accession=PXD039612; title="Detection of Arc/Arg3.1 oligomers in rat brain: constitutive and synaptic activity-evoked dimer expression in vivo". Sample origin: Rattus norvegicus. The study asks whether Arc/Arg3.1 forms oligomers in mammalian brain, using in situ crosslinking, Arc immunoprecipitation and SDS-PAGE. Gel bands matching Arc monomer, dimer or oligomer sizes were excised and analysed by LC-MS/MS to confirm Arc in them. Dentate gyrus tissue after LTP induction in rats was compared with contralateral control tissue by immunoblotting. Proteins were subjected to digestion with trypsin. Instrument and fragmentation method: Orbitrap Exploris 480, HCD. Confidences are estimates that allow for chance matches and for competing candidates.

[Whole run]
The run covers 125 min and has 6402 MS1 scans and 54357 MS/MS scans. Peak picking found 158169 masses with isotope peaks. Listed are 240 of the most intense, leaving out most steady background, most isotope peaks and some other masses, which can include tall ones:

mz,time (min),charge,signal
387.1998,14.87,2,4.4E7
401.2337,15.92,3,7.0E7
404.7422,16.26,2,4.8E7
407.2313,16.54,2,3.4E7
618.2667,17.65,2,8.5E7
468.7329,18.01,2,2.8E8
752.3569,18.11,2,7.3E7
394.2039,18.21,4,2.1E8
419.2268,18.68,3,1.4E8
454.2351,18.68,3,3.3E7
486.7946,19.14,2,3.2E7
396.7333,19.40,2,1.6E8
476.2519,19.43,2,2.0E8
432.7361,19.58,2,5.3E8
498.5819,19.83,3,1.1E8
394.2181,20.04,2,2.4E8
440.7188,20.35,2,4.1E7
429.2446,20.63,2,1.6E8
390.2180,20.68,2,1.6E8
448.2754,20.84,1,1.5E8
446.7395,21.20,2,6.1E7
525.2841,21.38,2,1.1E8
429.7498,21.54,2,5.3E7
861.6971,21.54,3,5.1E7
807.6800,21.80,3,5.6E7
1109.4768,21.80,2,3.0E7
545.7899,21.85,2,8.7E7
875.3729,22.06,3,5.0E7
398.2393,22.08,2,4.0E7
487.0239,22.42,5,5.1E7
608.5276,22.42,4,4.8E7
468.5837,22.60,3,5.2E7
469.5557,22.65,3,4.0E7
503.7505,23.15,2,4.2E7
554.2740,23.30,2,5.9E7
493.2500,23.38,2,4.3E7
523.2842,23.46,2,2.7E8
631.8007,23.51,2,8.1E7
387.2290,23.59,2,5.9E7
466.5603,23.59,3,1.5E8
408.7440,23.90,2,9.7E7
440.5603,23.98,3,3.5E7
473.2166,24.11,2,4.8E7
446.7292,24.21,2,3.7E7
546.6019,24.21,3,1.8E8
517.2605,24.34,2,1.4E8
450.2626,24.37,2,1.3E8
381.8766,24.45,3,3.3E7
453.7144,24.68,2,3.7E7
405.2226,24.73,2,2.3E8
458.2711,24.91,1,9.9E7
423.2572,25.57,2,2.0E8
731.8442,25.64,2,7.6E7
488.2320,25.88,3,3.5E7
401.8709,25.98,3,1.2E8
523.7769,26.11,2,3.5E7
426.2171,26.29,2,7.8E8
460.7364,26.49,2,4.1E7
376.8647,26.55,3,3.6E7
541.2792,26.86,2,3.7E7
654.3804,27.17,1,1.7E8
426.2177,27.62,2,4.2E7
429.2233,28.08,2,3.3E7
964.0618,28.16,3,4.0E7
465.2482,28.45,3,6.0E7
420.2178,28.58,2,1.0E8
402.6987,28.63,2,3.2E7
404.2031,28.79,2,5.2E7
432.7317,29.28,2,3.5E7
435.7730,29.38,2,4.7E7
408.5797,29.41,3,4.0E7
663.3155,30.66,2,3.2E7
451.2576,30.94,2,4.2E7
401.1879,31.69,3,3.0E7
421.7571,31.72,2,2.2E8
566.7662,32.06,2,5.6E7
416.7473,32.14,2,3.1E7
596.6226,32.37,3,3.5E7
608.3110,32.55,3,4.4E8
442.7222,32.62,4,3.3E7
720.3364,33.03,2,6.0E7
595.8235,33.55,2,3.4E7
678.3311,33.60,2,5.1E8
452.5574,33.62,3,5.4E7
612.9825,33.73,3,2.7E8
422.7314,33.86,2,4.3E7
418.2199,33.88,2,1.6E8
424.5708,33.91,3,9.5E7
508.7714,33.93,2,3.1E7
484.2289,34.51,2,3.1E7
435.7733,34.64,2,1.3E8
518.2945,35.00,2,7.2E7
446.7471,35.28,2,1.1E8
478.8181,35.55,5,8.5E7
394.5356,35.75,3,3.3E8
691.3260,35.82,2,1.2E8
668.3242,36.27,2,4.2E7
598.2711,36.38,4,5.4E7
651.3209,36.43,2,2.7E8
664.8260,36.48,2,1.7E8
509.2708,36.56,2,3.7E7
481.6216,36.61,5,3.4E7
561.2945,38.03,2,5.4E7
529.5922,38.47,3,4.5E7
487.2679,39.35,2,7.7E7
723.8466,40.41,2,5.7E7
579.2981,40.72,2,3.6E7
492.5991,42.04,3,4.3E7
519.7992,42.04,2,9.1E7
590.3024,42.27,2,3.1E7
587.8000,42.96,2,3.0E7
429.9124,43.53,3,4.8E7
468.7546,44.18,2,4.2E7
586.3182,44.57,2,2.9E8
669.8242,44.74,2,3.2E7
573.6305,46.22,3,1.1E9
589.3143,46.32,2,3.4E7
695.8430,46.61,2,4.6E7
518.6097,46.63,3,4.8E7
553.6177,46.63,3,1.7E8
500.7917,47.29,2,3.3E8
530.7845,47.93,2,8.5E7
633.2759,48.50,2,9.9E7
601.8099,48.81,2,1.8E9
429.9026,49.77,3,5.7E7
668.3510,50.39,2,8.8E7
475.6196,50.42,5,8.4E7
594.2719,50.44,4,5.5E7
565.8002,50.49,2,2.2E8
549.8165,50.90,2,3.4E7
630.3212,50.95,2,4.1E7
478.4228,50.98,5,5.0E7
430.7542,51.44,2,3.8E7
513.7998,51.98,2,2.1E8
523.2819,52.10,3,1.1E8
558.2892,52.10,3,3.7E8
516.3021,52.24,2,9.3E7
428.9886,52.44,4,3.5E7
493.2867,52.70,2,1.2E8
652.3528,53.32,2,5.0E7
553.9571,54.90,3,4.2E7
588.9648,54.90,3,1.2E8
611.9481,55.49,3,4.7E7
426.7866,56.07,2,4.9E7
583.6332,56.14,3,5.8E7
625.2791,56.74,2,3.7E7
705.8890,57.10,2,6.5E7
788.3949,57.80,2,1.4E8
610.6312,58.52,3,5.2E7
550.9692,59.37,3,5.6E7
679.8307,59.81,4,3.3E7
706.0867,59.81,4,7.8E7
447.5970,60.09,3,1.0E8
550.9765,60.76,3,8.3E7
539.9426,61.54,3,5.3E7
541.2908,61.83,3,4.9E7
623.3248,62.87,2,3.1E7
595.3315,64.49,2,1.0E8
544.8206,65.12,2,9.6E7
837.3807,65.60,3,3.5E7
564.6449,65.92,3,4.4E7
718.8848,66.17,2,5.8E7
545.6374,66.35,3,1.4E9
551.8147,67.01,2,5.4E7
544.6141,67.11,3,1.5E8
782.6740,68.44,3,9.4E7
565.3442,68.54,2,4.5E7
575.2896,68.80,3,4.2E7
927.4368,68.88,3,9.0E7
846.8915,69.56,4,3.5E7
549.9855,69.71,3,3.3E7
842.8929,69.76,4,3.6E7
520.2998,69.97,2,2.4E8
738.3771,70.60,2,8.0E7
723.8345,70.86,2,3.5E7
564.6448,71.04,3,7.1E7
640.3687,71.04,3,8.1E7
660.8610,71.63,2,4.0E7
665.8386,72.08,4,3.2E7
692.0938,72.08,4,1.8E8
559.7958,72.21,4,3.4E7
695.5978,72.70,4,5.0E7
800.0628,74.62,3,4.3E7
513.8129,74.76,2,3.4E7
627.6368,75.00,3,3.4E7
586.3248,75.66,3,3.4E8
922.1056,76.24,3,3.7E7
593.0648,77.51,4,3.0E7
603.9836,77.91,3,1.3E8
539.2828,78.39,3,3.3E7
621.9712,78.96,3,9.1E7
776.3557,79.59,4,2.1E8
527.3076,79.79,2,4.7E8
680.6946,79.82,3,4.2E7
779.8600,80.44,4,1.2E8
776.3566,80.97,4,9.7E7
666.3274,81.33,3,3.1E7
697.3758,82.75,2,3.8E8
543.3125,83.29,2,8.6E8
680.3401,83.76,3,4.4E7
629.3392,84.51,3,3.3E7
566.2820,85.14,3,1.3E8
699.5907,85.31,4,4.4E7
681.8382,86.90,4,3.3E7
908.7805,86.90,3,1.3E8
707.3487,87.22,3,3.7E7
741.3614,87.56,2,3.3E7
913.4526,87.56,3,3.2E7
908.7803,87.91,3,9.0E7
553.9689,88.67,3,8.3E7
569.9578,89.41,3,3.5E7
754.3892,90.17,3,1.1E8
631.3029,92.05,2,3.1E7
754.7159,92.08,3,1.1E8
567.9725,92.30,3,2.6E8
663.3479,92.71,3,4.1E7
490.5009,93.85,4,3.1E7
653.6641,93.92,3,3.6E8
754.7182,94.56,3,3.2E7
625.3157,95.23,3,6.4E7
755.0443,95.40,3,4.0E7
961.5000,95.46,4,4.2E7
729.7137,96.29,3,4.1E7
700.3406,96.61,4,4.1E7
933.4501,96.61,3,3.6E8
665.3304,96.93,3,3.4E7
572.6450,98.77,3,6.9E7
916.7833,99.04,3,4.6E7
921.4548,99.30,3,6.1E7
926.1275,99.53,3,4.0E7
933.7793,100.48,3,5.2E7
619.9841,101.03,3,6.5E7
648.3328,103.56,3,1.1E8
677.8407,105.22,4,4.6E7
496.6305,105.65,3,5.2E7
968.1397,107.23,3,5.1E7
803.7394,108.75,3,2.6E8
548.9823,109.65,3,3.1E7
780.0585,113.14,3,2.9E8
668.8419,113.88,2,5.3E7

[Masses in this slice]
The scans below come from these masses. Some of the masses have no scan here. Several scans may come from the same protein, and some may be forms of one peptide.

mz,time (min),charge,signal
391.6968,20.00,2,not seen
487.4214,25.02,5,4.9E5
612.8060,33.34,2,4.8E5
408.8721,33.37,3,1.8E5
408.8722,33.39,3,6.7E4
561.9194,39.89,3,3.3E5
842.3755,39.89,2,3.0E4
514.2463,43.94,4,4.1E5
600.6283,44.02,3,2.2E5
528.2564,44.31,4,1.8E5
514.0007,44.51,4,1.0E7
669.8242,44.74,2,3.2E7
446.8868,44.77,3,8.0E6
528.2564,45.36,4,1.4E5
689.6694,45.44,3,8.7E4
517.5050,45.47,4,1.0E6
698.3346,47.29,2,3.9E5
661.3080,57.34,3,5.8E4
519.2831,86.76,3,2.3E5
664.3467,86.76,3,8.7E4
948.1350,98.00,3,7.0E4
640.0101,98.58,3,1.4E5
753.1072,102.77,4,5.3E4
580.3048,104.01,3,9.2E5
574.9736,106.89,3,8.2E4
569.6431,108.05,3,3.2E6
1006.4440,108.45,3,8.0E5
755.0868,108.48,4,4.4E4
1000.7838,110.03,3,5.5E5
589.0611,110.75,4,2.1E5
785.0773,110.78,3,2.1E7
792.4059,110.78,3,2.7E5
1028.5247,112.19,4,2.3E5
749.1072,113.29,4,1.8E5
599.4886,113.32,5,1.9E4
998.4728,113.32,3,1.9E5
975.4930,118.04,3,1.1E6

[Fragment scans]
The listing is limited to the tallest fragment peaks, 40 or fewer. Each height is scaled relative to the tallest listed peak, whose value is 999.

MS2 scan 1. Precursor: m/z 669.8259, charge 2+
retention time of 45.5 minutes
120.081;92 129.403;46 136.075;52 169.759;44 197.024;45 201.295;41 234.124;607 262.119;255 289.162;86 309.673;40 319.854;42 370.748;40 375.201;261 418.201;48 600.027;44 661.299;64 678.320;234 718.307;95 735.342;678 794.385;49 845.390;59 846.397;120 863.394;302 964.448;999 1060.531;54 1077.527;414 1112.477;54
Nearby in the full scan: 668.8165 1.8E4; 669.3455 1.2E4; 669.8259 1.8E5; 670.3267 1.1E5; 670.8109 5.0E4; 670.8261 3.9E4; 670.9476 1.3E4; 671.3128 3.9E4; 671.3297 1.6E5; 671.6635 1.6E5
Candidates, best first:
1. NFITQGPYENR (confidence 0.99)
Ion assignments: {"120.081": "imm. F", "136.075": "imm. Y", "234.124": "a2", "262.119": "b2", "289.162": "y2", "375.201": "b3", "418.201": "y3", "661.299": "y5-17", "678.320": "y5", "718.307": "y6-17", "735.342": "y6", "845.390": "y7-18", "863.394": "y7", "964.448": "y8", "1077.527": "y9"}

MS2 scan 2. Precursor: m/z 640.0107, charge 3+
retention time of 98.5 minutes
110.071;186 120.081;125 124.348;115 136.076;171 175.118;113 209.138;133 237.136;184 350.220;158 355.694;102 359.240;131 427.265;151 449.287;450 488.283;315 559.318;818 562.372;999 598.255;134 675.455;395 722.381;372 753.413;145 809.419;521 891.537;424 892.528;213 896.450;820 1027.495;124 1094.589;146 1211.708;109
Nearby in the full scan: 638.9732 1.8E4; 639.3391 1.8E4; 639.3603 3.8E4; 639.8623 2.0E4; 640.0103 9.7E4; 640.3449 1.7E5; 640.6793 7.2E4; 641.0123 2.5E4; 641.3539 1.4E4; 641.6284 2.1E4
Candidates, best first:
1. HVLVILTDMSSYAEALR (confidence 0.99)
Ion assignments: {"110.071": "imm. H", "136.076": "imm. Y", "175.118": "y1", "209.138": "a2", "237.136": "b2", "350.220": "b3", "359.240": "y3", "449.287": "b4", "488.283": "y4", "559.318": "y5", "562.372": "b5", "675.455": "b6", "722.381": "y6", "809.419": "y7", "891.537": "b8", "896.450": "y8", "1027.495": "y9"}

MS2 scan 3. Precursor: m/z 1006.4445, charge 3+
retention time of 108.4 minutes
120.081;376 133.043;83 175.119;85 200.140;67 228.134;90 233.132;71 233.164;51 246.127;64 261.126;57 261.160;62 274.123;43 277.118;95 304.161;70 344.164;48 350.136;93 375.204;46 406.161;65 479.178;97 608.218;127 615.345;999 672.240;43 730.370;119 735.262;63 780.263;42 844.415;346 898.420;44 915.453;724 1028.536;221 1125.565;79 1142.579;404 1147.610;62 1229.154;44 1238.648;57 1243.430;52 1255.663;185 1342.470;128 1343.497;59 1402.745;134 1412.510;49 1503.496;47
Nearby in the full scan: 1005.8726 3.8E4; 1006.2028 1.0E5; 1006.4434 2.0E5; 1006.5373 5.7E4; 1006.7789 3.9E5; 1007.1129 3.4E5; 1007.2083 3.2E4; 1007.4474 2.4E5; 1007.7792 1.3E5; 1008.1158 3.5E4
Candidates, best first:
1. SDFEEN(deam)GSM(ox)DNVC(cam)LFLNLANDPTIER (confidence 0.90)
2. SDFEENGSM(ox)DN(deam)VC(cam)LFLNLANDPTIER (confidence 0.05)
Too few site-determining ions to place the modification firmly.
Ion assignments, taking the likeliest candidate: {"120.081": "imm. F", "133.043": "imm. C(cam)", "175.119": "y1", "200.140": "internal LN-28", "228.134": "internal LN", "233.164": "internal LF-28", "246.127": "internal C(cam)L-28", "261.160": "internal LF", "274.123": "internal C(cam)L", "277.118": "internal FE", "304.161": "y2", "350.136": "b3", "375.204": "internal FLN", "406.161": "internal FEE", "479.178": "b4", "608.218": "b5", "615.345": "y5", "730.370": "y6", "780.263": "b7", "844.415": "y7", "898.420": "y8-17", "915.453": "y8", "1028.536": "y9", "1125.565": "y10-17", "1142.579": "y10", "1238.648": "y11-17", "1255.663": "y11", "1342.470": "b12", "1402.745": "y12"}

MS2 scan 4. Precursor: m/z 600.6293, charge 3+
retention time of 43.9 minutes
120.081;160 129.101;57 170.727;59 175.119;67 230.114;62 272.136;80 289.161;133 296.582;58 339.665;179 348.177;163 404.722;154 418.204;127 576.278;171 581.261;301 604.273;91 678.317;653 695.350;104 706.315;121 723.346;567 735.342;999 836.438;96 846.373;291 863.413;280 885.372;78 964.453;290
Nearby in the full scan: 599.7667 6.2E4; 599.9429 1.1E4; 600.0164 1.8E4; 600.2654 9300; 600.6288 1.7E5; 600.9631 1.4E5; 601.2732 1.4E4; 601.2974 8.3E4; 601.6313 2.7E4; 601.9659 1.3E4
Against scan 1, this peptide measures about 461.23 Da heavier. The peaks in common include that scan's y2, y3, y5, y6, y7 and y8. Shifted by that mass: scan 1's b2 to 723.346 (b5 here), b3 to 836.438 (b6 here).
Candidates, best first:
1. (cam)-FEKNFITQGPYENR (confidence 0.70)
Ion assignments: {"120.081": "imm. F", "175.119": "y1", "230.114": "internal TQ", "272.136": "y2-17", "289.161": "y2", "339.665": "y5^2", "418.204": "y3", "576.278": "b4", "581.261": "y4", "678.317": "y5", "695.350": "a5", "706.315": "b5-17", "723.346": "b5", "735.342": "y6", "836.438": "b6", "846.373": "y7-17", "863.413": "y7", "964.453": "y8"}

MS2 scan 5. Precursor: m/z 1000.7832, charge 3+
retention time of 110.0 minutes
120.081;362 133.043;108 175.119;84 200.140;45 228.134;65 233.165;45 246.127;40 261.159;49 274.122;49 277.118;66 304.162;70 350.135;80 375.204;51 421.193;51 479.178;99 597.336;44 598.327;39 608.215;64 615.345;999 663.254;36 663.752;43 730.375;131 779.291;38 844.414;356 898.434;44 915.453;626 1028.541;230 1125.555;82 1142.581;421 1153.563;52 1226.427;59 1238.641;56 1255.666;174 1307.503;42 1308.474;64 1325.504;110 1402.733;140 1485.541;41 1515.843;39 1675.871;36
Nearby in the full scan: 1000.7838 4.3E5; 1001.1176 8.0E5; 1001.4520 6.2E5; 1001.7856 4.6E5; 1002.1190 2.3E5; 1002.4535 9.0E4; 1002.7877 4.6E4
Against scan 3, this peptide measures about 16.98 Da lighter. Recurring here: that scan's y5, y6, y7, y8, y9, y10, y11 and y12. Moved by the same mass: that scan's b12 to 1325.504.
Candidates, best first:
1. SDFEENGSMDNVC(cam)LFLNLANDPTIER (confidence 0.99)
Ion assignments: {"120.081": "imm. F", "133.043": "imm. C(cam)", "175.119": "y1", "200.140": "internal LN-28", "228.134": "internal LN", "233.165": "internal LF-28", "246.127": "internal C(cam)L-28", "261.159": "internal LF", "274.122": "internal C(cam)L", "277.118": "internal FE", "304.162": "y2", "350.135": "b3", "375.204": "internal FLN", "421.193": "internal C(cam)LF", "479.178": "b4", "597.336": "y5-18", "598.327": "y5-17", "608.215": "b5", "615.345": "y5", "730.375": "y6", "779.291": "b7", "844.414": "y7", "898.434": "y8-17", "915.453": "y8", "1028.541": "y9", "1125.555": "y10-17", "1142.581": "y10", "1226.427": "b11", "1238.641": "y11-17", "1255.666": "y11", "1307.503": "b12-18", "1308.474": "b12-17", "1325.504": "b12", "1402.733": "y12", "1485.541": "b13", "1675.871": "y14"}

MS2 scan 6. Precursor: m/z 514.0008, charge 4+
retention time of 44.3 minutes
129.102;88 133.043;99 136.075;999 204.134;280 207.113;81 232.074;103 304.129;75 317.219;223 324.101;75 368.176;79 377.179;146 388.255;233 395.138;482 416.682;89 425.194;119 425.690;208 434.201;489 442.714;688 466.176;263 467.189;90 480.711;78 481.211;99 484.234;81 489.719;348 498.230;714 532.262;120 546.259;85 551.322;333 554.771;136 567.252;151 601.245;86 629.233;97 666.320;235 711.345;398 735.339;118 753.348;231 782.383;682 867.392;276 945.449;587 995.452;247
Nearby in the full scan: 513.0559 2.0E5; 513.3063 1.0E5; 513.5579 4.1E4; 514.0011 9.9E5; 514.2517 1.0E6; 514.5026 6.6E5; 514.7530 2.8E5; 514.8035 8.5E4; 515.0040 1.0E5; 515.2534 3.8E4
Candidates, best first:
1. KDHADVSNQLYAC(cam)YAIGK (confidence 0.99)
Ion assignments: {"129.102": "y1-18", "133.043": "imm. C(cam)", "136.075": "imm. Y", "204.134": "y2", "232.074": "internal AC(cam)", "317.219": "y3", "324.101": "internal C(cam)Y", "368.176": "b7-18^2", "377.179": "b7^2", "388.255": "y4", "395.138": "internal YAC(cam)", "425.194": "b8-18^2", "425.690": "b8-17^2", "434.201": "b8^2", "466.176": "internal AC(cam)YA", "489.719": "b9-17^2", "498.230": "b9^2", "546.259": "b10-17^2", "551.322": "y5", "554.771": "b10^2", "567.252": "b5", "666.320": "b6", "711.345": "y6", "735.339": "b7-18", "753.348": "b7", "782.383": "y7", "867.392": "b8", "945.449": "y8", "995.452": "b9"}

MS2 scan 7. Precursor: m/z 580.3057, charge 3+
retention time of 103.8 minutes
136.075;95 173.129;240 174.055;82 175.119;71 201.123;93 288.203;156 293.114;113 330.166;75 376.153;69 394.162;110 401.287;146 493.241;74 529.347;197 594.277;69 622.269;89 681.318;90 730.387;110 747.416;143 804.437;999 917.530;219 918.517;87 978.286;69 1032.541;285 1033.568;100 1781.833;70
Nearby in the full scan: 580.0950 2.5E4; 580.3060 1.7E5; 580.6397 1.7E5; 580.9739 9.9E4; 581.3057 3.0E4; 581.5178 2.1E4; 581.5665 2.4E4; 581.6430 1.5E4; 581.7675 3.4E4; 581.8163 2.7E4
Candidates, best first:
1. TVYETLDIGW(diox)QLLR (confidence 0.90)
Ion assignments: {"136.075": "imm. Y", "173.129": "a2", "175.119": "y1", "201.123": "b2", "288.203": "y2", "293.114": "internal YE", "330.166": "internal TLD", "376.153": "internal YET-18", "394.162": "internal YET", "401.287": "y3", "529.347": "y4", "594.277": "b5", "730.387": "y5-17", "747.416": "y5", "804.437": "y6", "1032.541": "y8"}

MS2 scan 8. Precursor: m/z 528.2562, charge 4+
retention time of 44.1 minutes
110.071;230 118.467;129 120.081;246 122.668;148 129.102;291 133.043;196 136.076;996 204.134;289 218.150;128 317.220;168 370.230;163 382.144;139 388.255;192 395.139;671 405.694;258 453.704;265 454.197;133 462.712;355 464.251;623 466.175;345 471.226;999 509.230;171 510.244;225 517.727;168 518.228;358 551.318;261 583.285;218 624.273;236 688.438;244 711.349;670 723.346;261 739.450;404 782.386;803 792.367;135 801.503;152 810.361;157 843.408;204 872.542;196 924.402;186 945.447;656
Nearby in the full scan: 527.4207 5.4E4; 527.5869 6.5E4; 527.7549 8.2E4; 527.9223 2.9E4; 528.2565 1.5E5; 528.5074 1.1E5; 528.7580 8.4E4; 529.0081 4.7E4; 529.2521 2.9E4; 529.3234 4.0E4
Candidates, best first:
1. KDH(cam)ADVSNQLYAC(cam)YAIGK (confidence 0.25)
2. K(cam)DHADVSNQLYAC(cam)YAIGK (confidence 0.15)
3. KD(cam)HADVSNQLYAC(cam)YAIGK (confidence 0.15)
4. KDHAD(cam)VSNQLYAC(cam)YAIGK (confidence 0.15)
Too few site-determining ions to place the modification firmly.
Ion assignments, taking the likeliest candidate: {"110.071": "imm. H", "129.102": "y1-18", "133.043": "imm. C(cam)", "136.076": "imm. Y", "204.134": "y2", "317.220": "y3", "388.255": "y4", "395.139": "internal YAC(cam)", "405.694": "b7^2", "453.704": "b8-18^2", "454.197": "b8-17^2", "462.712": "b8^2", "466.175": "internal AC(cam)YA", "518.228": "b9-17^2", "551.318": "y5", "583.285": "b10^2", "624.273": "b5", "711.349": "y6", "723.346": "b6", "782.386": "y7", "792.367": "b7-18", "945.447": "y8"}

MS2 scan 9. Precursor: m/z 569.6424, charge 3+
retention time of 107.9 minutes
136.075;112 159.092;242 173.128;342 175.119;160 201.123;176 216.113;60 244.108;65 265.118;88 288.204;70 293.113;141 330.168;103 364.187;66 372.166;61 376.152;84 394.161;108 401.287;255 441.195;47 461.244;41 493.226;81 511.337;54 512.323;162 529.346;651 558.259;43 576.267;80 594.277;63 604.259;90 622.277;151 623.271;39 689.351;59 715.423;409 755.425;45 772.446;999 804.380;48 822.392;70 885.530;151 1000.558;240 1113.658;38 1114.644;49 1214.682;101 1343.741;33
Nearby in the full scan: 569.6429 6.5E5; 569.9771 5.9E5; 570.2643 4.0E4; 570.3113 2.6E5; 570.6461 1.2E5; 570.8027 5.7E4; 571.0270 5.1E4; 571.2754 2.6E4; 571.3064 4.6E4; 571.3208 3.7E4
Relative to scan 7, the neutral mass is about 31.99 Da lighter. Recurring here: scan 7's b2, b5, y1, y2, y3 and y4. Shifted by that mass: that scan's y5 to 715.423, y6 to 772.446, y8 to 1000.558.
Candidates, best first:
1. TVYETLDIGWQLLR (confidence 0.99)
Ion assignments: {"136.075": "imm. Y", "159.092": "imm. W", "173.128": "a2", "175.119": "y1", "201.123": "b2", "216.113": "internal GW-28", "244.108": "internal GW", "265.118": "internal YE-28", "288.204": "y2", "293.113": "internal YE", "330.168": "internal TLD", "364.187": "b3", "372.166": "internal GWQ", "376.152": "internal YET-18", "394.161": "internal YET", "401.287": "y3", "493.226": "b4", "511.337": "y4-18", "512.323": "y4-17", "529.346": "y4", "576.267": "b5-18", "594.277": "b5", "689.351": "b6-18", "715.423": "y5", "755.425": "y6-17", "772.446": "y6", "804.380": "b7-18", "822.392": "b7", "885.530": "y7", "1000.558": "y8", "1214.682": "y10", "1343.741": "y11"}

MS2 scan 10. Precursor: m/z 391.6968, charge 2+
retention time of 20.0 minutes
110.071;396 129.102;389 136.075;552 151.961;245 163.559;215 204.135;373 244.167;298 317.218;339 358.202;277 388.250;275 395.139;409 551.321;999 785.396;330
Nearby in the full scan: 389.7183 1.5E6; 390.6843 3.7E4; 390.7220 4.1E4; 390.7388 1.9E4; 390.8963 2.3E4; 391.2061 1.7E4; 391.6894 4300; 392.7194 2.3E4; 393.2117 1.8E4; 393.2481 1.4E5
Against scan 6, this peptide measures about 1270.60 Da lighter. Shared peaks include that scan's y2, y3, y4 and y5.
Candidates, best first:
1. AC(cam)YAIGK (confidence 0.98)
Ion assignments: {"129.102": "y1-18", "136.075": "imm. Y", "204.135": "y2", "317.218": "y3", "388.250": "y4", "395.139": "b3", "551.321": "y5"}

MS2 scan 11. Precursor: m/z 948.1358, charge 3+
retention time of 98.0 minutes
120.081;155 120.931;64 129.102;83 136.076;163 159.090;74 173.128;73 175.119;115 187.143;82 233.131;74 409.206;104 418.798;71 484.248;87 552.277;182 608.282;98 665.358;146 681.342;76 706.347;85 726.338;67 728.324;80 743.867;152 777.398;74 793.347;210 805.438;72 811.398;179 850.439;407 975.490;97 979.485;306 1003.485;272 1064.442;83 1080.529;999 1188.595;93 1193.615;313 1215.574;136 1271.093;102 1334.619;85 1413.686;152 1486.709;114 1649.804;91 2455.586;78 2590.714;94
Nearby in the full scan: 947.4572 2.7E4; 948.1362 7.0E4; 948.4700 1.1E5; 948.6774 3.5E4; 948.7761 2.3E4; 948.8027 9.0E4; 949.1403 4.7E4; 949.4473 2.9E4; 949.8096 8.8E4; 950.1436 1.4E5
Candidates, best first:
1. PNDDITHPIPDLTGYITEGQIYVDR (confidence 0.99)
Ion assignments: {"136.076": "imm. Y", "175.119": "y1", "552.277": "y4", "608.282": "b11^2", "665.358": "y5", "706.347": "b13-18^2", "743.867": "b14^2", "793.347": "b7", "850.439": "y7", "975.490": "a9", "979.485": "y8", "1003.485": "b9", "1080.529": "y9", "1193.615": "y10", "1215.574": "b11", "1334.619": "b24^2", "1413.686": "y12", "1486.709": "b14", "1649.804": "b15"}

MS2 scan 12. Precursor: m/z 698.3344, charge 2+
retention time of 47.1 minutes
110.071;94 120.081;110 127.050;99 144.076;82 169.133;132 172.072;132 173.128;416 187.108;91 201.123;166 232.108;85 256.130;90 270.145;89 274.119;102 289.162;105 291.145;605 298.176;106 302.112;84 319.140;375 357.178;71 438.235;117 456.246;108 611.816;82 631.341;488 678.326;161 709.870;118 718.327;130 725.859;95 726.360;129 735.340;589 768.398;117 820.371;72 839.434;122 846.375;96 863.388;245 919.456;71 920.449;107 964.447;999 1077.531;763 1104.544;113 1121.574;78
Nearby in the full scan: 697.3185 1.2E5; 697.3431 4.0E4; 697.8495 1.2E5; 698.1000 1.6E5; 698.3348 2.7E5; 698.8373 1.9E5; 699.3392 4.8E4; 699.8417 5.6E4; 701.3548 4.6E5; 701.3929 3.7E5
Against scan 1, this peptide measures about 57.02 Da heavier. The peaks in common include scan 1's y2, y5, y6, y8 and y9. Moved by the same mass: that scan's b2 to 319.140.
Candidates, best first:
1. (cam)-NFITQGPYENR (confidence 0.85)
Ion assignments: {"120.081": "imm. F", "144.076": "a1", "172.072": "b1", "289.162": "y2", "291.145": "a2", "302.112": "b2-17", "319.140": "b2", "678.326": "y5", "735.340": "y6", "846.375": "y7-17", "964.447": "y8", "1077.531": "y9"}

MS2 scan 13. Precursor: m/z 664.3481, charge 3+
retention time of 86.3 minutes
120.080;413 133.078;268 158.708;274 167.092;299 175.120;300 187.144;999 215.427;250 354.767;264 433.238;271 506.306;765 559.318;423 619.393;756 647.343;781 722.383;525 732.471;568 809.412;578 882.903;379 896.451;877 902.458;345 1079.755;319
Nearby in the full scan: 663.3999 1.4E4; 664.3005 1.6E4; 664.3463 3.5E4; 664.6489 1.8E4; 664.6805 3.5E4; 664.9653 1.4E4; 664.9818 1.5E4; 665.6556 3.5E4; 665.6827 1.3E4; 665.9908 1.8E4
Candidates, best first:
1. (cam)-HVLVILTDM(ox)SSYAEALR (confidence 0.45)
2. H(cam)VLVILTDM(ox)SSYAEALR (confidence 0.25)
Too few site-determining ions to place the modification firmly.
Ion assignments, taking the likeliest candidate: {"167.092": "a1", "175.120": "y1", "506.306": "b4", "559.318": "y5", "619.393": "b5", "722.383": "y6", "732.471": "b6", "809.412": "y7", "896.451": "y8"}

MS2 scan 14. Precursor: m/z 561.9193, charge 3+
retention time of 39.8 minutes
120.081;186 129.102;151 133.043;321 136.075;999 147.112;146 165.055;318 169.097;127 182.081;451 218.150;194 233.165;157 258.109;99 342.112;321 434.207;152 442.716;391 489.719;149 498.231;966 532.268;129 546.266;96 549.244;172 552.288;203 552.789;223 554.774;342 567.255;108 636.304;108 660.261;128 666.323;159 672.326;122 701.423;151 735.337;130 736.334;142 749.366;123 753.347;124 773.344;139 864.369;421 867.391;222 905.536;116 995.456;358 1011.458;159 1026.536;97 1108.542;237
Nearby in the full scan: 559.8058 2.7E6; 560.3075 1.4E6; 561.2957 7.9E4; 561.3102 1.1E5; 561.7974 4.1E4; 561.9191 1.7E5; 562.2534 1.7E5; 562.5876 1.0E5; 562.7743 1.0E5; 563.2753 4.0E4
Relative to scan 6, the neutral mass is about 369.24 Da lighter. Shared peaks include that scan's b5, b6, b7, b8, b8^2, b9, b9^2 and b10^2. Shifted by that mass: scan 6's y5 to 182.081 (y1 here), y6 to 342.112 (y2 here).
Candidates, best first:
1. KDHADVSNQLYAC(cam)Y (confidence 0.99)
Ion assignments: {"133.043": "imm. C(cam)", "136.075": "imm. Y", "182.081": "y1", "342.112": "y2", "434.207": "b8^2", "489.719": "b9-17^2", "498.231": "b9^2", "546.266": "b10-17^2", "549.244": "b5-18", "554.774": "b10^2", "567.255": "b5", "636.304": "b11^2", "666.323": "b6", "735.337": "b7-18", "736.334": "b7-17", "753.347": "b7", "867.391": "b8", "995.456": "b9", "1108.542": "b10"}

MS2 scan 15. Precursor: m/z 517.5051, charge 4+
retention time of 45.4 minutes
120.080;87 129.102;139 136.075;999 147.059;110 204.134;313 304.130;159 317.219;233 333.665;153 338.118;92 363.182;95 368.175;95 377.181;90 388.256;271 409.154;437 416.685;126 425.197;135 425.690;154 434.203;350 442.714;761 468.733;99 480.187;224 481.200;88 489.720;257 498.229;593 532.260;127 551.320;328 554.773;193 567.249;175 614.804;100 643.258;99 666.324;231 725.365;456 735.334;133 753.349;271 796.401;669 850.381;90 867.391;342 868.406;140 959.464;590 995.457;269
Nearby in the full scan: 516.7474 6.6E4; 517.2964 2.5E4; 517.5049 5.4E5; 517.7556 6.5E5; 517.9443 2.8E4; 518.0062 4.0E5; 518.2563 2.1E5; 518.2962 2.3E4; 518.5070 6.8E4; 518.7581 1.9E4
Relative to scan 6, the neutral mass is about 14.02 Da heavier. The peaks in common include that scan's b8^2, b9, b9^2, b10^2, y2, y3, y4 and y5. Moved by the same mass: that scan's y6 to 725.365, y7 to 796.401, y8 to 959.464.
Candidates, best first:
1. KDHADVSNQLYAC(pam)YAIGK (confidence 0.90)
Ion assignments: {"129.102": "y1-18", "136.075": "imm. Y", "204.134": "y2", "317.219": "y3", "333.665": "b6^2", "338.118": "internal C(pam)Y", "363.182": "y6^2", "368.175": "b7-18^2", "377.181": "b7^2", "388.256": "y4", "409.154": "internal YAC(pam)", "425.197": "b8-18^2", "425.690": "b8-17^2", "434.203": "b8^2", "489.720": "b9-17^2", "498.229": "b9^2", "551.320": "y5", "554.773": "b10^2", "567.249": "b5", "666.324": "b6", "725.365": "y6", "735.334": "b7-18", "753.349": "b7", "796.401": "y7", "850.381": "b8-17", "867.391": "b8", "959.464": "y8", "995.457": "b9"}

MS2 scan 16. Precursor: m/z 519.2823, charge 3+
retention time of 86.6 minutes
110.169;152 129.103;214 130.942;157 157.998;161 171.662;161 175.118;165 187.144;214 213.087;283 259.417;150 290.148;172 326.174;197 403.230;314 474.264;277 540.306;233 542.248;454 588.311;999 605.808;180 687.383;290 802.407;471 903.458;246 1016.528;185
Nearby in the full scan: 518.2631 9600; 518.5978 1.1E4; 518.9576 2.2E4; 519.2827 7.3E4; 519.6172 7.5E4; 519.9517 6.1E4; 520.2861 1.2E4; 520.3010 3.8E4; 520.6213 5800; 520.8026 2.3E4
Candidates, best first:
1. ITIPDLTDVNAIDR (confidence 0.99)
Ion assignments: {"175.118": "y1", "187.144": "a2", "213.087": "internal PD", "290.148": "y2", "326.174": "internal IPD", "403.230": "y3", "474.264": "y4", "540.306": "b5", "542.248": "internal PDLTD", "588.311": "y5", "605.808": "y11-18^2", "687.383": "y6", "802.407": "y7", "903.458": "y8", "1016.528": "y9"}

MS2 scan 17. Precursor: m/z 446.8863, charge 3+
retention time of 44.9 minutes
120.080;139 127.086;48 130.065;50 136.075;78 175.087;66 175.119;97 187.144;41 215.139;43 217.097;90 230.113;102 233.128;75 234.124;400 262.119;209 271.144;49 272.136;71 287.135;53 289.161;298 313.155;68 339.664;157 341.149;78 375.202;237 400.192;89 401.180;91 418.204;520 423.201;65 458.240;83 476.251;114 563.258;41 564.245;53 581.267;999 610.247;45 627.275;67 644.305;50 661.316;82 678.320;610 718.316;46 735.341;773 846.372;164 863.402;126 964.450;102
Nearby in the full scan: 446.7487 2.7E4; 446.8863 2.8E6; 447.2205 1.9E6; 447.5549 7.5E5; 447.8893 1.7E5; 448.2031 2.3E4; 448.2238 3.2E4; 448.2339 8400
The same neutral mass as scan 1, in a different charge state. Shared peaks include that scan's b2, b3, y2, y3, y5, y6, y7 and y8.
Candidates, best first:
1. NFITQGPYENR (confidence 0.99)
Ion assignments: {"120.080": "imm. F", "136.075": "imm. Y", "175.119": "y1", "187.144": "internal IT-28", "215.139": "internal IT", "230.113": "internal TQ", "234.124": "a2", "262.119": "b2", "272.136": "y2-17", "287.135": "internal TQG", "289.161": "y2", "339.664": "y5^2", "375.202": "b3", "400.192": "y3-18", "401.180": "y3-17", "418.204": "y3", "423.201": "y7-18^2", "458.240": "b4-18", "476.251": "b4", "563.258": "y4-18", "564.245": "y4-17", "581.267": "y4", "644.305": "b6-17", "678.320": "y5", "718.316": "y6-17", "735.341": "y6", "846.372": "y7-17", "863.402": "y7", "964.450": "y8"}

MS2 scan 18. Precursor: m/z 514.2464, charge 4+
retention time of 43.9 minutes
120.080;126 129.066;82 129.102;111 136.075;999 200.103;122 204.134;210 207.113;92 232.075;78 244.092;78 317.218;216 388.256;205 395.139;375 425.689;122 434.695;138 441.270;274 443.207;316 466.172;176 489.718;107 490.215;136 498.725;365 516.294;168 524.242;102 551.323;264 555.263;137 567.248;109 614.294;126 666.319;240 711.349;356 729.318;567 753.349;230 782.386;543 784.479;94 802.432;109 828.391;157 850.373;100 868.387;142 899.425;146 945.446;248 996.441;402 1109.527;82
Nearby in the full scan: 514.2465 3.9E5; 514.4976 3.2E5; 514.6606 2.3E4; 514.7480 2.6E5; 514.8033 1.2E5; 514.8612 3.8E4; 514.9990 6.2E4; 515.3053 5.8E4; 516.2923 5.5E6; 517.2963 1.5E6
Compared with scan 6, this peptide measures about 0.98 Da heavier. Recurring here: that scan's b7, y2, y3, y4, y5, y6, y7 and y8. Moved by the same mass, divided by the ion's charge: scan 6's b8 to 868.387, b8^2 to 434.695, b9 to 996.441, b9^2 to 498.725, b10^2 to 555.263.
Candidates, best first:
1. KDHADVSN(deam)QLYAC(cam)YAIGK (confidence 0.98)
Ion assignments: {"129.102": "y1-18", "136.075": "imm. Y", "204.134": "y2", "232.075": "internal AC(cam)", "244.092": "internal N(deam)Q", "317.218": "y3", "388.256": "y4", "395.139": "internal YAC(cam)", "425.689": "b8-18^2", "434.695": "b8^2", "489.718": "b9-18^2", "490.215": "b9-17^2", "498.725": "b9^2", "551.323": "y5", "555.263": "b10^2", "567.248": "b5", "666.319": "b6", "711.349": "y6", "753.349": "b7", "782.386": "y7", "828.391": "y15-18^2", "850.373": "b8-18", "868.387": "b8", "945.446": "y8", "996.441": "b9", "1109.527": "b10"}

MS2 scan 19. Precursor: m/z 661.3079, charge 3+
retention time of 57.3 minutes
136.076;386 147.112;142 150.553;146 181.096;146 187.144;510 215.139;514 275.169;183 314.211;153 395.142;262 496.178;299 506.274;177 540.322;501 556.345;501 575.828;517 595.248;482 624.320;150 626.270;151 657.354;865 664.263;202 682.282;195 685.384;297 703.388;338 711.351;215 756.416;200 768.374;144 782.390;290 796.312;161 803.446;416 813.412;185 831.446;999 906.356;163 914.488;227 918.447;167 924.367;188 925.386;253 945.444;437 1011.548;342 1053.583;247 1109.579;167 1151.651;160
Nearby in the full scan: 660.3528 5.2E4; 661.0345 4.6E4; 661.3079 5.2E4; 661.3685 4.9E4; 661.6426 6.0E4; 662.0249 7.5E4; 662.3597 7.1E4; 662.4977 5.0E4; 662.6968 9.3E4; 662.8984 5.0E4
Candidates, best first:
1. (cam)-DHADVSNQLYAC(cam)YAIGK (confidence 0.30)
2. DH(cam)ADVSNQLYAC(cam)YAIGK (confidence 0.20)
3. D(cam)HADVSNQLYAC(cam)YAIGK (confidence 0.10)
4. DHAD(cam)VSNQLYAC(cam)YAIGK (confidence 0.10)
Too few site-determining ions to place the modification firmly.
Ion assignments, taking the likeliest candidate: {"136.076": "imm. Y", "147.112": "y1", "496.178": "b4", "595.248": "b5", "664.263": "b6-18", "682.282": "b6", "711.351": "y6", "782.390": "y7", "796.312": "b7", "906.356": "b8-18", "924.367": "b8", "945.444": "y8"}

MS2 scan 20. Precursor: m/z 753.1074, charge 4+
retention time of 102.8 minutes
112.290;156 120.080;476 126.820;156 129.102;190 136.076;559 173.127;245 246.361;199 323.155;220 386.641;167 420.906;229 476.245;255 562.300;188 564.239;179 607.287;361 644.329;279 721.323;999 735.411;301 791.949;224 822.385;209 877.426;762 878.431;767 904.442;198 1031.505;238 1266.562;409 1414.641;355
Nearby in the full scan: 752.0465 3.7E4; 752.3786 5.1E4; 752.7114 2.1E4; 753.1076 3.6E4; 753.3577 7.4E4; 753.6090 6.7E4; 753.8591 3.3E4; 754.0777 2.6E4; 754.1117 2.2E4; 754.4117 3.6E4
Candidates, best first:
1. SKDVVDYSEENFAIVFAAM(ox)GVNMETAR (confidence 0.60)
Ion assignments: {"120.080": "imm. F", "136.076": "imm. Y", "476.245": "y4", "607.287": "y5", "644.329": "b6", "721.323": "y6", "877.426": "y8", "878.431": "y8 13C", "1266.562": "b11"}

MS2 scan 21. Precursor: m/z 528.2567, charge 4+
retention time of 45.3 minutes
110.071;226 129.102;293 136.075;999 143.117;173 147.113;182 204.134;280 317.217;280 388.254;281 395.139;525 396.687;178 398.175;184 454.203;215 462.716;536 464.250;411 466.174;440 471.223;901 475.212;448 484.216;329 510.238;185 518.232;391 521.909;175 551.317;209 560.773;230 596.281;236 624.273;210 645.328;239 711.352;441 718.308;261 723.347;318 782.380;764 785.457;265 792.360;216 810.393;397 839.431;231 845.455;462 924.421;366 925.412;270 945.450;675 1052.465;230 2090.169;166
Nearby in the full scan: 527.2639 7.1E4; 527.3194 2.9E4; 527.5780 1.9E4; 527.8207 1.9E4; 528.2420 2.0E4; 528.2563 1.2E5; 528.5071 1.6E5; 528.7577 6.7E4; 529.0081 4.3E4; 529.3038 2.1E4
Candidates, best first:
1. KDH(cam)ADVSNQLYAC(cam)YAIGK (confidence 0.20)
2. K(cam)DHADVSNQLYAC(cam)YAIGK (confidence 0.15)
3. (cam)-KDHADVSNQLYAC(cam)YAIGK (confidence 0.10)
4. KD(cam)HADVSNQLYAC(cam)YAIGK (confidence 0.10)
Too few site-determining ions to place the modification firmly.
Ion assignments, taking the likeliest candidate: {"110.071": "imm. H", "129.102": "y1-18", "136.075": "imm. Y", "147.113": "y1", "204.134": "y2", "317.217": "y3", "388.254": "y4", "395.139": "internal YAC(cam)", "396.687": "b7-18^2", "454.203": "b8-17^2", "462.716": "b8^2", "466.174": "internal AC(cam)YA", "518.232": "b9-17^2", "551.317": "y5", "596.281": "a5", "624.273": "b5", "711.352": "y6", "723.347": "b6", "782.380": "y7", "792.360": "b7-18", "924.421": "b8", "945.450": "y8", "1052.465": "b9"}

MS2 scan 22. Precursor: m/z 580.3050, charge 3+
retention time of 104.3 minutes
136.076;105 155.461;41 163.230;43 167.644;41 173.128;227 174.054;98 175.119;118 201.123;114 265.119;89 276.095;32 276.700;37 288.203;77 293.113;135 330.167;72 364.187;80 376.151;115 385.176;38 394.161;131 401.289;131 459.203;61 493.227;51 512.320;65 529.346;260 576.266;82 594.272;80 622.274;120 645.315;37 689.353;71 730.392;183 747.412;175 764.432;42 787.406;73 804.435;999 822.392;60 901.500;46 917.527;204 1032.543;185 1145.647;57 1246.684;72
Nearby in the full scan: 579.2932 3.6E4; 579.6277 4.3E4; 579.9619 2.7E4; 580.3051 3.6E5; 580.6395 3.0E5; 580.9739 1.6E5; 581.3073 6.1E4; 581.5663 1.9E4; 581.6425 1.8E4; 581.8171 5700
The same precursor as scan 7. Recurring here: that scan's b5, y1, y2, y3, y4, y5, y6 and y8.
Candidates, best first:
1. TVYETLDIGW(diox)QLLR (confidence 0.90)
Ion assignments: {"136.076": "imm. Y", "173.128": "a2", "175.119": "y1", "201.123": "b2", "265.119": "internal YE-28", "288.203": "y2", "293.113": "internal YE", "330.167": "internal TLD", "364.187": "b3", "376.151": "internal YET-18", "394.161": "internal YET", "401.289": "y3", "493.227": "b4", "512.320": "y4-17", "529.346": "y4", "576.266": "b5-18", "594.272": "b5", "689.353": "b6-18", "730.392": "y5-17", "747.412": "y5", "787.406": "y6-17", "804.435": "y6", "822.392": "b7", "917.527": "y7", "1032.543": "y8", "1145.647": "y9", "1246.684": "y10"}

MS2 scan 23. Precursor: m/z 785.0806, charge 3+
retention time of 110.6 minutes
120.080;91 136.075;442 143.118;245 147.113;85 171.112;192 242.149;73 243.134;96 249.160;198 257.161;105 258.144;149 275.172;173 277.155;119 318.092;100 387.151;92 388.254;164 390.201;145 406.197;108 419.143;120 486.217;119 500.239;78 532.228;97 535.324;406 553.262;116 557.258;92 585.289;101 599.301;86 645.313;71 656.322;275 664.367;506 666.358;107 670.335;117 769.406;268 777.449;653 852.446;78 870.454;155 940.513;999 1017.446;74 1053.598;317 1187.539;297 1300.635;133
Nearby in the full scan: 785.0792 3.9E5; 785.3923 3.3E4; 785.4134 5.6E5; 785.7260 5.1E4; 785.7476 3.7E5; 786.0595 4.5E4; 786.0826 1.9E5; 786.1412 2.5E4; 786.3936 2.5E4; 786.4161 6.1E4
Candidates, best first:
1. AVVGEEALTSDDLLYLEFLQK (confidence 0.99)
Ion assignments: {"120.080": "imm. F", "136.075": "imm. Y", "143.118": "a2", "147.113": "y1", "171.112": "b2", "242.149": "internal LQ", "243.134": "internal LE", "249.160": "internal LY-28", "257.161": "y2-18", "258.144": "y2-17", "275.172": "y2", "277.155": "internal LY", "318.092": "internal SDD", "387.151": "internal GEEA", "388.254": "y3", "390.201": "internal LEF", "406.197": "internal YLE", "419.143": "internal TSDD", "535.324": "y4", "553.262": "internal YLEF", "585.289": "b6", "656.322": "b7", "664.367": "y5", "769.406": "b8", "777.449": "y6", "852.446": "b9-18", "870.454": "b9", "940.513": "y7", "1053.598": "y8", "1187.539": "b12", "1300.635": "b13"}

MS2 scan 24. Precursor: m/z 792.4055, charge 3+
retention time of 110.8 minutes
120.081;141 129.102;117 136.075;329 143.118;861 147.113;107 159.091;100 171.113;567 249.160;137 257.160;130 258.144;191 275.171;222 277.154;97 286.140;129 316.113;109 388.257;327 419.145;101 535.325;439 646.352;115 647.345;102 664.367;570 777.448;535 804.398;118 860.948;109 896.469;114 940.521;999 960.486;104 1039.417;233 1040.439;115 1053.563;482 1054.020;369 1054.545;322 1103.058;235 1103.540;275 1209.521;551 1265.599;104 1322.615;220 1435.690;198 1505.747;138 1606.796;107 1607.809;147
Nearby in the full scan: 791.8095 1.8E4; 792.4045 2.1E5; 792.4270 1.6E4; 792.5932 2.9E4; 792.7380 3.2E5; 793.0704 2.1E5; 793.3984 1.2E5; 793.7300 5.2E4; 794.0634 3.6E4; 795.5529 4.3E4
Against scan 23, the neutral mass is about 21.97 Da heavier. The peaks in common include that scan's b2, y1, y2, y3, y4, y5, y6 and y7. Shifted by that mass: that scan's b12 to 1209.521, b13 to 1322.615.
Candidates, best first:
1. AVVGEEALTSDDLLYLEFLQK plus a sodium ion in place of a proton (+21.982 Da), site not determined (confidence 0.90)
Ion assignments: {"120.081": "imm. F", "129.102": "y1-18", "136.075": "imm. Y", "143.118": "a2", "147.113": "y1", "171.113": "b2", "249.160": "internal LY-28", "257.160": "y2-18", "258.144": "y2-17", "275.171": "y2", "277.154": "internal LY", "286.140": "internal VGE", "316.113": "internal GEE", "388.257": "y3", "535.325": "y4", "646.352": "y5-18", "647.345": "y5-17", "664.367": "y5", "777.448": "y6", "940.521": "y7", "960.486": "y16^2", "1103.058": "y19^2", "1209.521": "b12", "1322.615": "b13", "1435.690": "b14", "1505.747": "y12", "1606.796": "y13", "1607.809": "y13 13C"}

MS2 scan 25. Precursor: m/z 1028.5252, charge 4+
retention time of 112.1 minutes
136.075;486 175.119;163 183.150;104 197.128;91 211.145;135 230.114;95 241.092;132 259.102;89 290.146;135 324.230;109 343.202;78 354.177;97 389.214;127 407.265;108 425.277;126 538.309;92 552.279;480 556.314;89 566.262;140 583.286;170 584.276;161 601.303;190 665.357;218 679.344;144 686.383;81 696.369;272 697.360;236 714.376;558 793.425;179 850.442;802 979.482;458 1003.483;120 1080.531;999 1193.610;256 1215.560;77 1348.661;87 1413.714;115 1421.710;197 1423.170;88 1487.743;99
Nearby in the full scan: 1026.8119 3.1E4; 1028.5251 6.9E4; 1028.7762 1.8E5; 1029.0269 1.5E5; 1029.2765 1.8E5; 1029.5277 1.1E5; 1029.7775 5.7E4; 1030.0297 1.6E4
Compared with scan 11, this peptide measures about 1268.69 Da heavier. Recurring here: scan 11's y1, y4, y5, y7, y8, y9, y10 and y12.
Candidates, best first:
1. NGSITQIPILTMPNDDITHPIPDLTGYITEGQIYVDR (confidence 0.90)
Ion assignments: {"136.075": "imm. Y", "175.119": "y1", "183.150": "internal IP-28", "211.145": "internal IP", "230.114": "internal TQ", "241.092": "b3-18", "259.102": "b3", "290.146": "y2", "324.230": "internal IPI", "354.177": "b4-18", "389.214": "y3", "425.277": "internal PILT", "552.279": "y4", "556.314": "internal PILTM", "583.286": "b6-18", "584.276": "b6-17", "601.303": "b6", "665.357": "y5", "686.383": "a7", "696.369": "b7-18", "697.360": "b7-17", "714.376": "b7", "793.425": "y6", "850.442": "y7", "979.482": "y8", "1080.531": "y9", "1193.610": "y10", "1413.714": "y12", "1421.710": "y25^2"}

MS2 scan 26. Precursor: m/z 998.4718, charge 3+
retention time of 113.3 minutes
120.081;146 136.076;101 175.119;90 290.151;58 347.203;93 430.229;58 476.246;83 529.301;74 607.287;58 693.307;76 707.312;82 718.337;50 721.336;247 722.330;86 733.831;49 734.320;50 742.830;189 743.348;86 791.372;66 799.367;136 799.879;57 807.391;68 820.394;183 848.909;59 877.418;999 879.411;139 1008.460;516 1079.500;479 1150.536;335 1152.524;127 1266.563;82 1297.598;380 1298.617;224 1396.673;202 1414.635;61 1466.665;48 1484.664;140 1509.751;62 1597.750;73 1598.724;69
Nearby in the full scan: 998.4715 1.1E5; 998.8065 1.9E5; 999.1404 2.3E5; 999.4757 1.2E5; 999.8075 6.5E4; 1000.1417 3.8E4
Candidates, best first:
1. SKDVVDYSEENFAIVFAAMGVNMETAR (confidence 0.99)
Ion assignments: {"120.081": "imm. F", "136.076": "imm. Y", "175.119": "y1", "290.151": "internal FAA", "347.203": "y3", "430.229": "b4", "476.246": "y4", "529.301": "b5", "607.287": "y5", "707.312": "b12^2", "721.336": "y6", "733.831": "b13-18^2", "734.320": "b13-17^2", "742.830": "b13^2", "799.367": "b14^2", "807.391": "b7", "820.394": "y7", "848.909": "b15^2", "877.418": "y8", "1008.460": "y9", "1079.500": "y10", "1150.536": "y11", "1266.563": "b11", "1297.598": "y12", "1396.673": "y13", "1466.665": "b13-18", "1484.664": "b13", "1509.751": "y14", "1597.750": "b14"}

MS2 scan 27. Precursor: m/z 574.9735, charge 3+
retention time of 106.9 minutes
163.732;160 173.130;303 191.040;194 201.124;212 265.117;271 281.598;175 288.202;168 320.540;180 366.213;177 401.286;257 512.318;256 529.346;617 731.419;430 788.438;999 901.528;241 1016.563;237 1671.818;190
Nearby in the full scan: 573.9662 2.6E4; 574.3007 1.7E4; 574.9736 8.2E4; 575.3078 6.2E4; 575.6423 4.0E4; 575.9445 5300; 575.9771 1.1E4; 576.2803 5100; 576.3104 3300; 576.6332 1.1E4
Relative to scan 9, the neutral mass is about 15.99 Da heavier. Recurring here: scan 9's b2, y2, y3 and y4. Shifted by that mass: that scan's y5 to 731.419, y6 to 788.438, y7 to 901.528, y8 to 1016.563.
Candidates, best first:
1. TVYETLDIGW(ox)QLLR (confidence 0.90)
Ion assignments: {"173.130": "a2", "201.124": "b2", "288.202": "y2", "366.213": "y5^2", "401.286": "y3", "512.318": "y4-17", "529.346": "y4", "731.419": "y5", "788.438": "y6", "901.528": "y7", "1016.563": "y8"}

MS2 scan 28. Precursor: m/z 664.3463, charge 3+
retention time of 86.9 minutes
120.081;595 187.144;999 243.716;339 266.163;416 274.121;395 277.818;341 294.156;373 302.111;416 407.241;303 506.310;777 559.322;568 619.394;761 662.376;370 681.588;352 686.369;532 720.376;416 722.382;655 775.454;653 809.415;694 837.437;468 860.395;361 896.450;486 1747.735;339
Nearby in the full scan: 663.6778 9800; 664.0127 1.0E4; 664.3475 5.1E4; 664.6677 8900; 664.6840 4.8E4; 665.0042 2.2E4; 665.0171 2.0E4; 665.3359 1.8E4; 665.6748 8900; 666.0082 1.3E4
Candidates, best first:
1. H(cam)VLVILTDM(ox)SSYAEALR (confidence 0.45)
2. (cam)-HVLVILTDM(ox)SSYAEALR (confidence 0.30)
Too few site-determining ions to place the modification firmly.
Ion assignments, taking the likeliest candidate: {"266.163": "a2", "294.156": "b2", "407.241": "b3", "506.310": "b4", "559.322": "y5", "619.394": "b5", "722.382": "y6", "809.415": "y7", "896.450": "y8"}

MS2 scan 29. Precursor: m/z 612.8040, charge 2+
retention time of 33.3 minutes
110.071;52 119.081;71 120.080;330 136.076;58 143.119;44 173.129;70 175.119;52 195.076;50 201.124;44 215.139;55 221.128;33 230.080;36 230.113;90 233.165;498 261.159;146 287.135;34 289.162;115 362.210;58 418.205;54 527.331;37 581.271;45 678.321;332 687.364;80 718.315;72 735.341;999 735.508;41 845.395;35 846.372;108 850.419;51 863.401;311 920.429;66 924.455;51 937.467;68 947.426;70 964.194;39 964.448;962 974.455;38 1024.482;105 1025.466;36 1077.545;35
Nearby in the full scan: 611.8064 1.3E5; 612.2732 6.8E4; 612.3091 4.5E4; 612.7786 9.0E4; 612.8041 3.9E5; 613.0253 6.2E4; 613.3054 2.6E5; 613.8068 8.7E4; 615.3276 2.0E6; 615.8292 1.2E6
Against scan 17, the neutral mass is about 114.04 Da lighter. Shared peaks include scan 17's y1, y2, y3, y4, y5, y6, y7 and y8. Moved by the same mass: scan 17's b3 to 261.159 (b2 here), b4 to 362.210 (b3 here).
Candidates, best first:
1. FITQGPYENR (confidence 0.99)
Ion assignments: {"120.080": "imm. F", "136.076": "imm. Y", "175.119": "y1", "215.139": "internal IT", "230.113": "internal TQ", "233.165": "a2", "261.159": "b2", "287.135": "internal TQG", "289.162": "y2", "362.210": "b3", "418.205": "y3", "581.271": "y4", "678.321": "y5", "718.315": "y6-17", "735.341": "y6", "845.395": "y7-18", "846.372": "y7-17", "863.401": "y7", "947.426": "y8-17", "964.448": "y8"}

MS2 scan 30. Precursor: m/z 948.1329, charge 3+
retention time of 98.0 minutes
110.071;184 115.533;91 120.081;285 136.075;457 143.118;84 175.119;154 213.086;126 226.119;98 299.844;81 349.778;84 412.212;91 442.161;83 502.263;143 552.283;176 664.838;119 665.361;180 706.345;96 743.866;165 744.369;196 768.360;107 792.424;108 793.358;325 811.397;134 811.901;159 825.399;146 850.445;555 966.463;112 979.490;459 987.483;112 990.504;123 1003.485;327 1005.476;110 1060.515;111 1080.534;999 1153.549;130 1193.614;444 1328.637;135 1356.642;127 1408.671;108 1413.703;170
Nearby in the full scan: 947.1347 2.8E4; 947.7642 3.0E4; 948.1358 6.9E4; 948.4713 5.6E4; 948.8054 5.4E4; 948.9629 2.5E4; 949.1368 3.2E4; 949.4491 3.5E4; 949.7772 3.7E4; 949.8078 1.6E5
The same precursor as scan 11 and at about the same time. The peaks in common include that scan's y1, y4, y5, y7, y8, y9, y10 and y12.
Candidates, best first:
1. PNDDITHPIPDLTGYITEGQIYVDR (confidence 0.99)
Ion assignments: {"110.071": "imm. H", "136.075": "imm. Y", "175.119": "y1", "213.086": "internal PD", "442.161": "b4", "552.283": "y4", "664.838": "b12^2", "665.361": "y5", "706.345": "b13-18^2", "743.866": "b14^2", "744.369": "b14^2 13C", "793.358": "b7", "825.399": "b15^2", "850.445": "y7", "979.490": "y8", "1003.485": "b9", "1080.534": "y9", "1193.614": "y10", "1328.637": "b12", "1413.703": "y12"}

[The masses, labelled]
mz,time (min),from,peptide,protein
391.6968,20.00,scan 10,AC(cam)YAIGK,Atp6v1b2
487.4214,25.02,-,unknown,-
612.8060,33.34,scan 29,FITQGPYENR,Atp6v1b2
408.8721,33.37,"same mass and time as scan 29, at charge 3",FITQGPYENR,Atp6v1b2
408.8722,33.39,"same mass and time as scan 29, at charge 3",FITQGPYENR,Atp6v1b2
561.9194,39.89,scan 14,KDHADVSNQLYAC(cam)Y,Atp6v1b2
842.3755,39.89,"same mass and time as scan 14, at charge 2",KDHADVSNQLYAC(cam)Y,Atp6v1b2
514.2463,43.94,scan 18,KDHADVSN(deam)QLYAC(cam)YAIGK,Atp6v1b2
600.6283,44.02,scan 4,(cam)-FEKNFITQGPYENR (uncertain),"Atp6v1b2, if the peptide is right"
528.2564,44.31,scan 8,KDH(cam)ADVSNQLYAC(cam)YAIGK (only a guess),"Atp6v1b2, if the peptide is right"
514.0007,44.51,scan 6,KDHADVSNQLYAC(cam)YAIGK,Atp6v1b2
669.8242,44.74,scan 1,NFITQGPYENR,Atp6v1b2
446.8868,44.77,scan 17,NFITQGPYENR,Atp6v1b2
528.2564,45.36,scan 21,KDH(cam)ADVSNQLYAC(cam)YAIGK (only a guess),"Atp6v1b2, if the peptide is right"
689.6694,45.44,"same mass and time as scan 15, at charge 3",KDHADVSNQLYAC(pam)YAIGK,Atp6v1b2
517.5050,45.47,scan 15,KDHADVSNQLYAC(pam)YAIGK,Atp6v1b2
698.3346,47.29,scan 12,(cam)-NFITQGPYENR,Atp6v1b2
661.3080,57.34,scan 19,(cam)-DHADVSNQLYAC(cam)YAIGK (only a guess),"Atp6v1b2, if the peptide is right"
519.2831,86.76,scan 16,ITIPDLTDVNAIDR,Gabrb2
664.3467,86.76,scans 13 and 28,(cam)-HVLVILTDM(ox)SSYAEALR (only a guess),"Atp6v1b2, if the peptide is right"
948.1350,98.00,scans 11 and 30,PNDDITHPIPDLTGYITEGQIYVDR,Atp6v1b2
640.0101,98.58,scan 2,HVLVILTDMSSYAEALR,Atp6v1b2
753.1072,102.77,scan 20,SKDVVDYSEENFAIVFAAM(ox)GVNMETAR (uncertain),"Atp6v1b2, if the peptide is right"
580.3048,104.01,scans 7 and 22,TVYETLDIGW(diox)QLLR,Atp6v1b2
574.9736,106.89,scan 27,TVYETLDIGW(ox)QLLR,Atp6v1b2
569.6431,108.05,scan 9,TVYETLDIGWQLLR,Atp6v1b2
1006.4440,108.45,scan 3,SDFEEN(deam)GSM(ox)DNVC(cam)LFLNLANDPTIER (site uncertain),Atp6v1b2
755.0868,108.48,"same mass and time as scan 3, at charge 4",SDFEEN(deam)GSM(ox)DNVC(cam)LFLNLANDPTIER (site uncertain),Atp6v1b2
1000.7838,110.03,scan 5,SDFEENGSMDNVC(cam)LFLNLANDPTIER,Atp6v1b2
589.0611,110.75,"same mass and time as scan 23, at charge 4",AVVGEEALTSDDLLYLEFLQK,Atp6v1b2
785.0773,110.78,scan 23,AVVGEEALTSDDLLYLEFLQK,Atp6v1b2
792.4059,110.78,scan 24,AVVGEEALTSDDLLYLEFLQK with a sodium ion in place of a proton (+21.982 Da) (unlocalised),Atp6v1b2
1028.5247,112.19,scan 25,NGSITQIPILTMPNDDITHPIPDLTGYITEGQIYVDR,Atp6v1b2
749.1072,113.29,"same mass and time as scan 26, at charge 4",SKDVVDYSEENFAIVFAAMGVNMETAR,Atp6v1b2
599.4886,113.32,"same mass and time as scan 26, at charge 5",SKDVVDYSEENFAIVFAAMGVNMETAR,Atp6v1b2
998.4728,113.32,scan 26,SKDVVDYSEENFAIVFAAMGVNMETAR,Atp6v1b2
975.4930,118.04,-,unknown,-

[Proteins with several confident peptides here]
- Scans 1, 2, 3, 5, 6, 7, 9, 10, 11, 12, 14, 15, 17, 18, 22, 23, 24, 25, 26, 27, 29 and 30: 12 peptides of V-type proton ATPase subunit B, brain isoform (Atp6v1b2, P62815). These scans cover residues 216-242, 246-271, 292-308, 345-381, 413-430, 437-457 and 461-485 of its 511 residues. Scans 4, 8, 13, 19, 20, 21 and 28 may belong here too.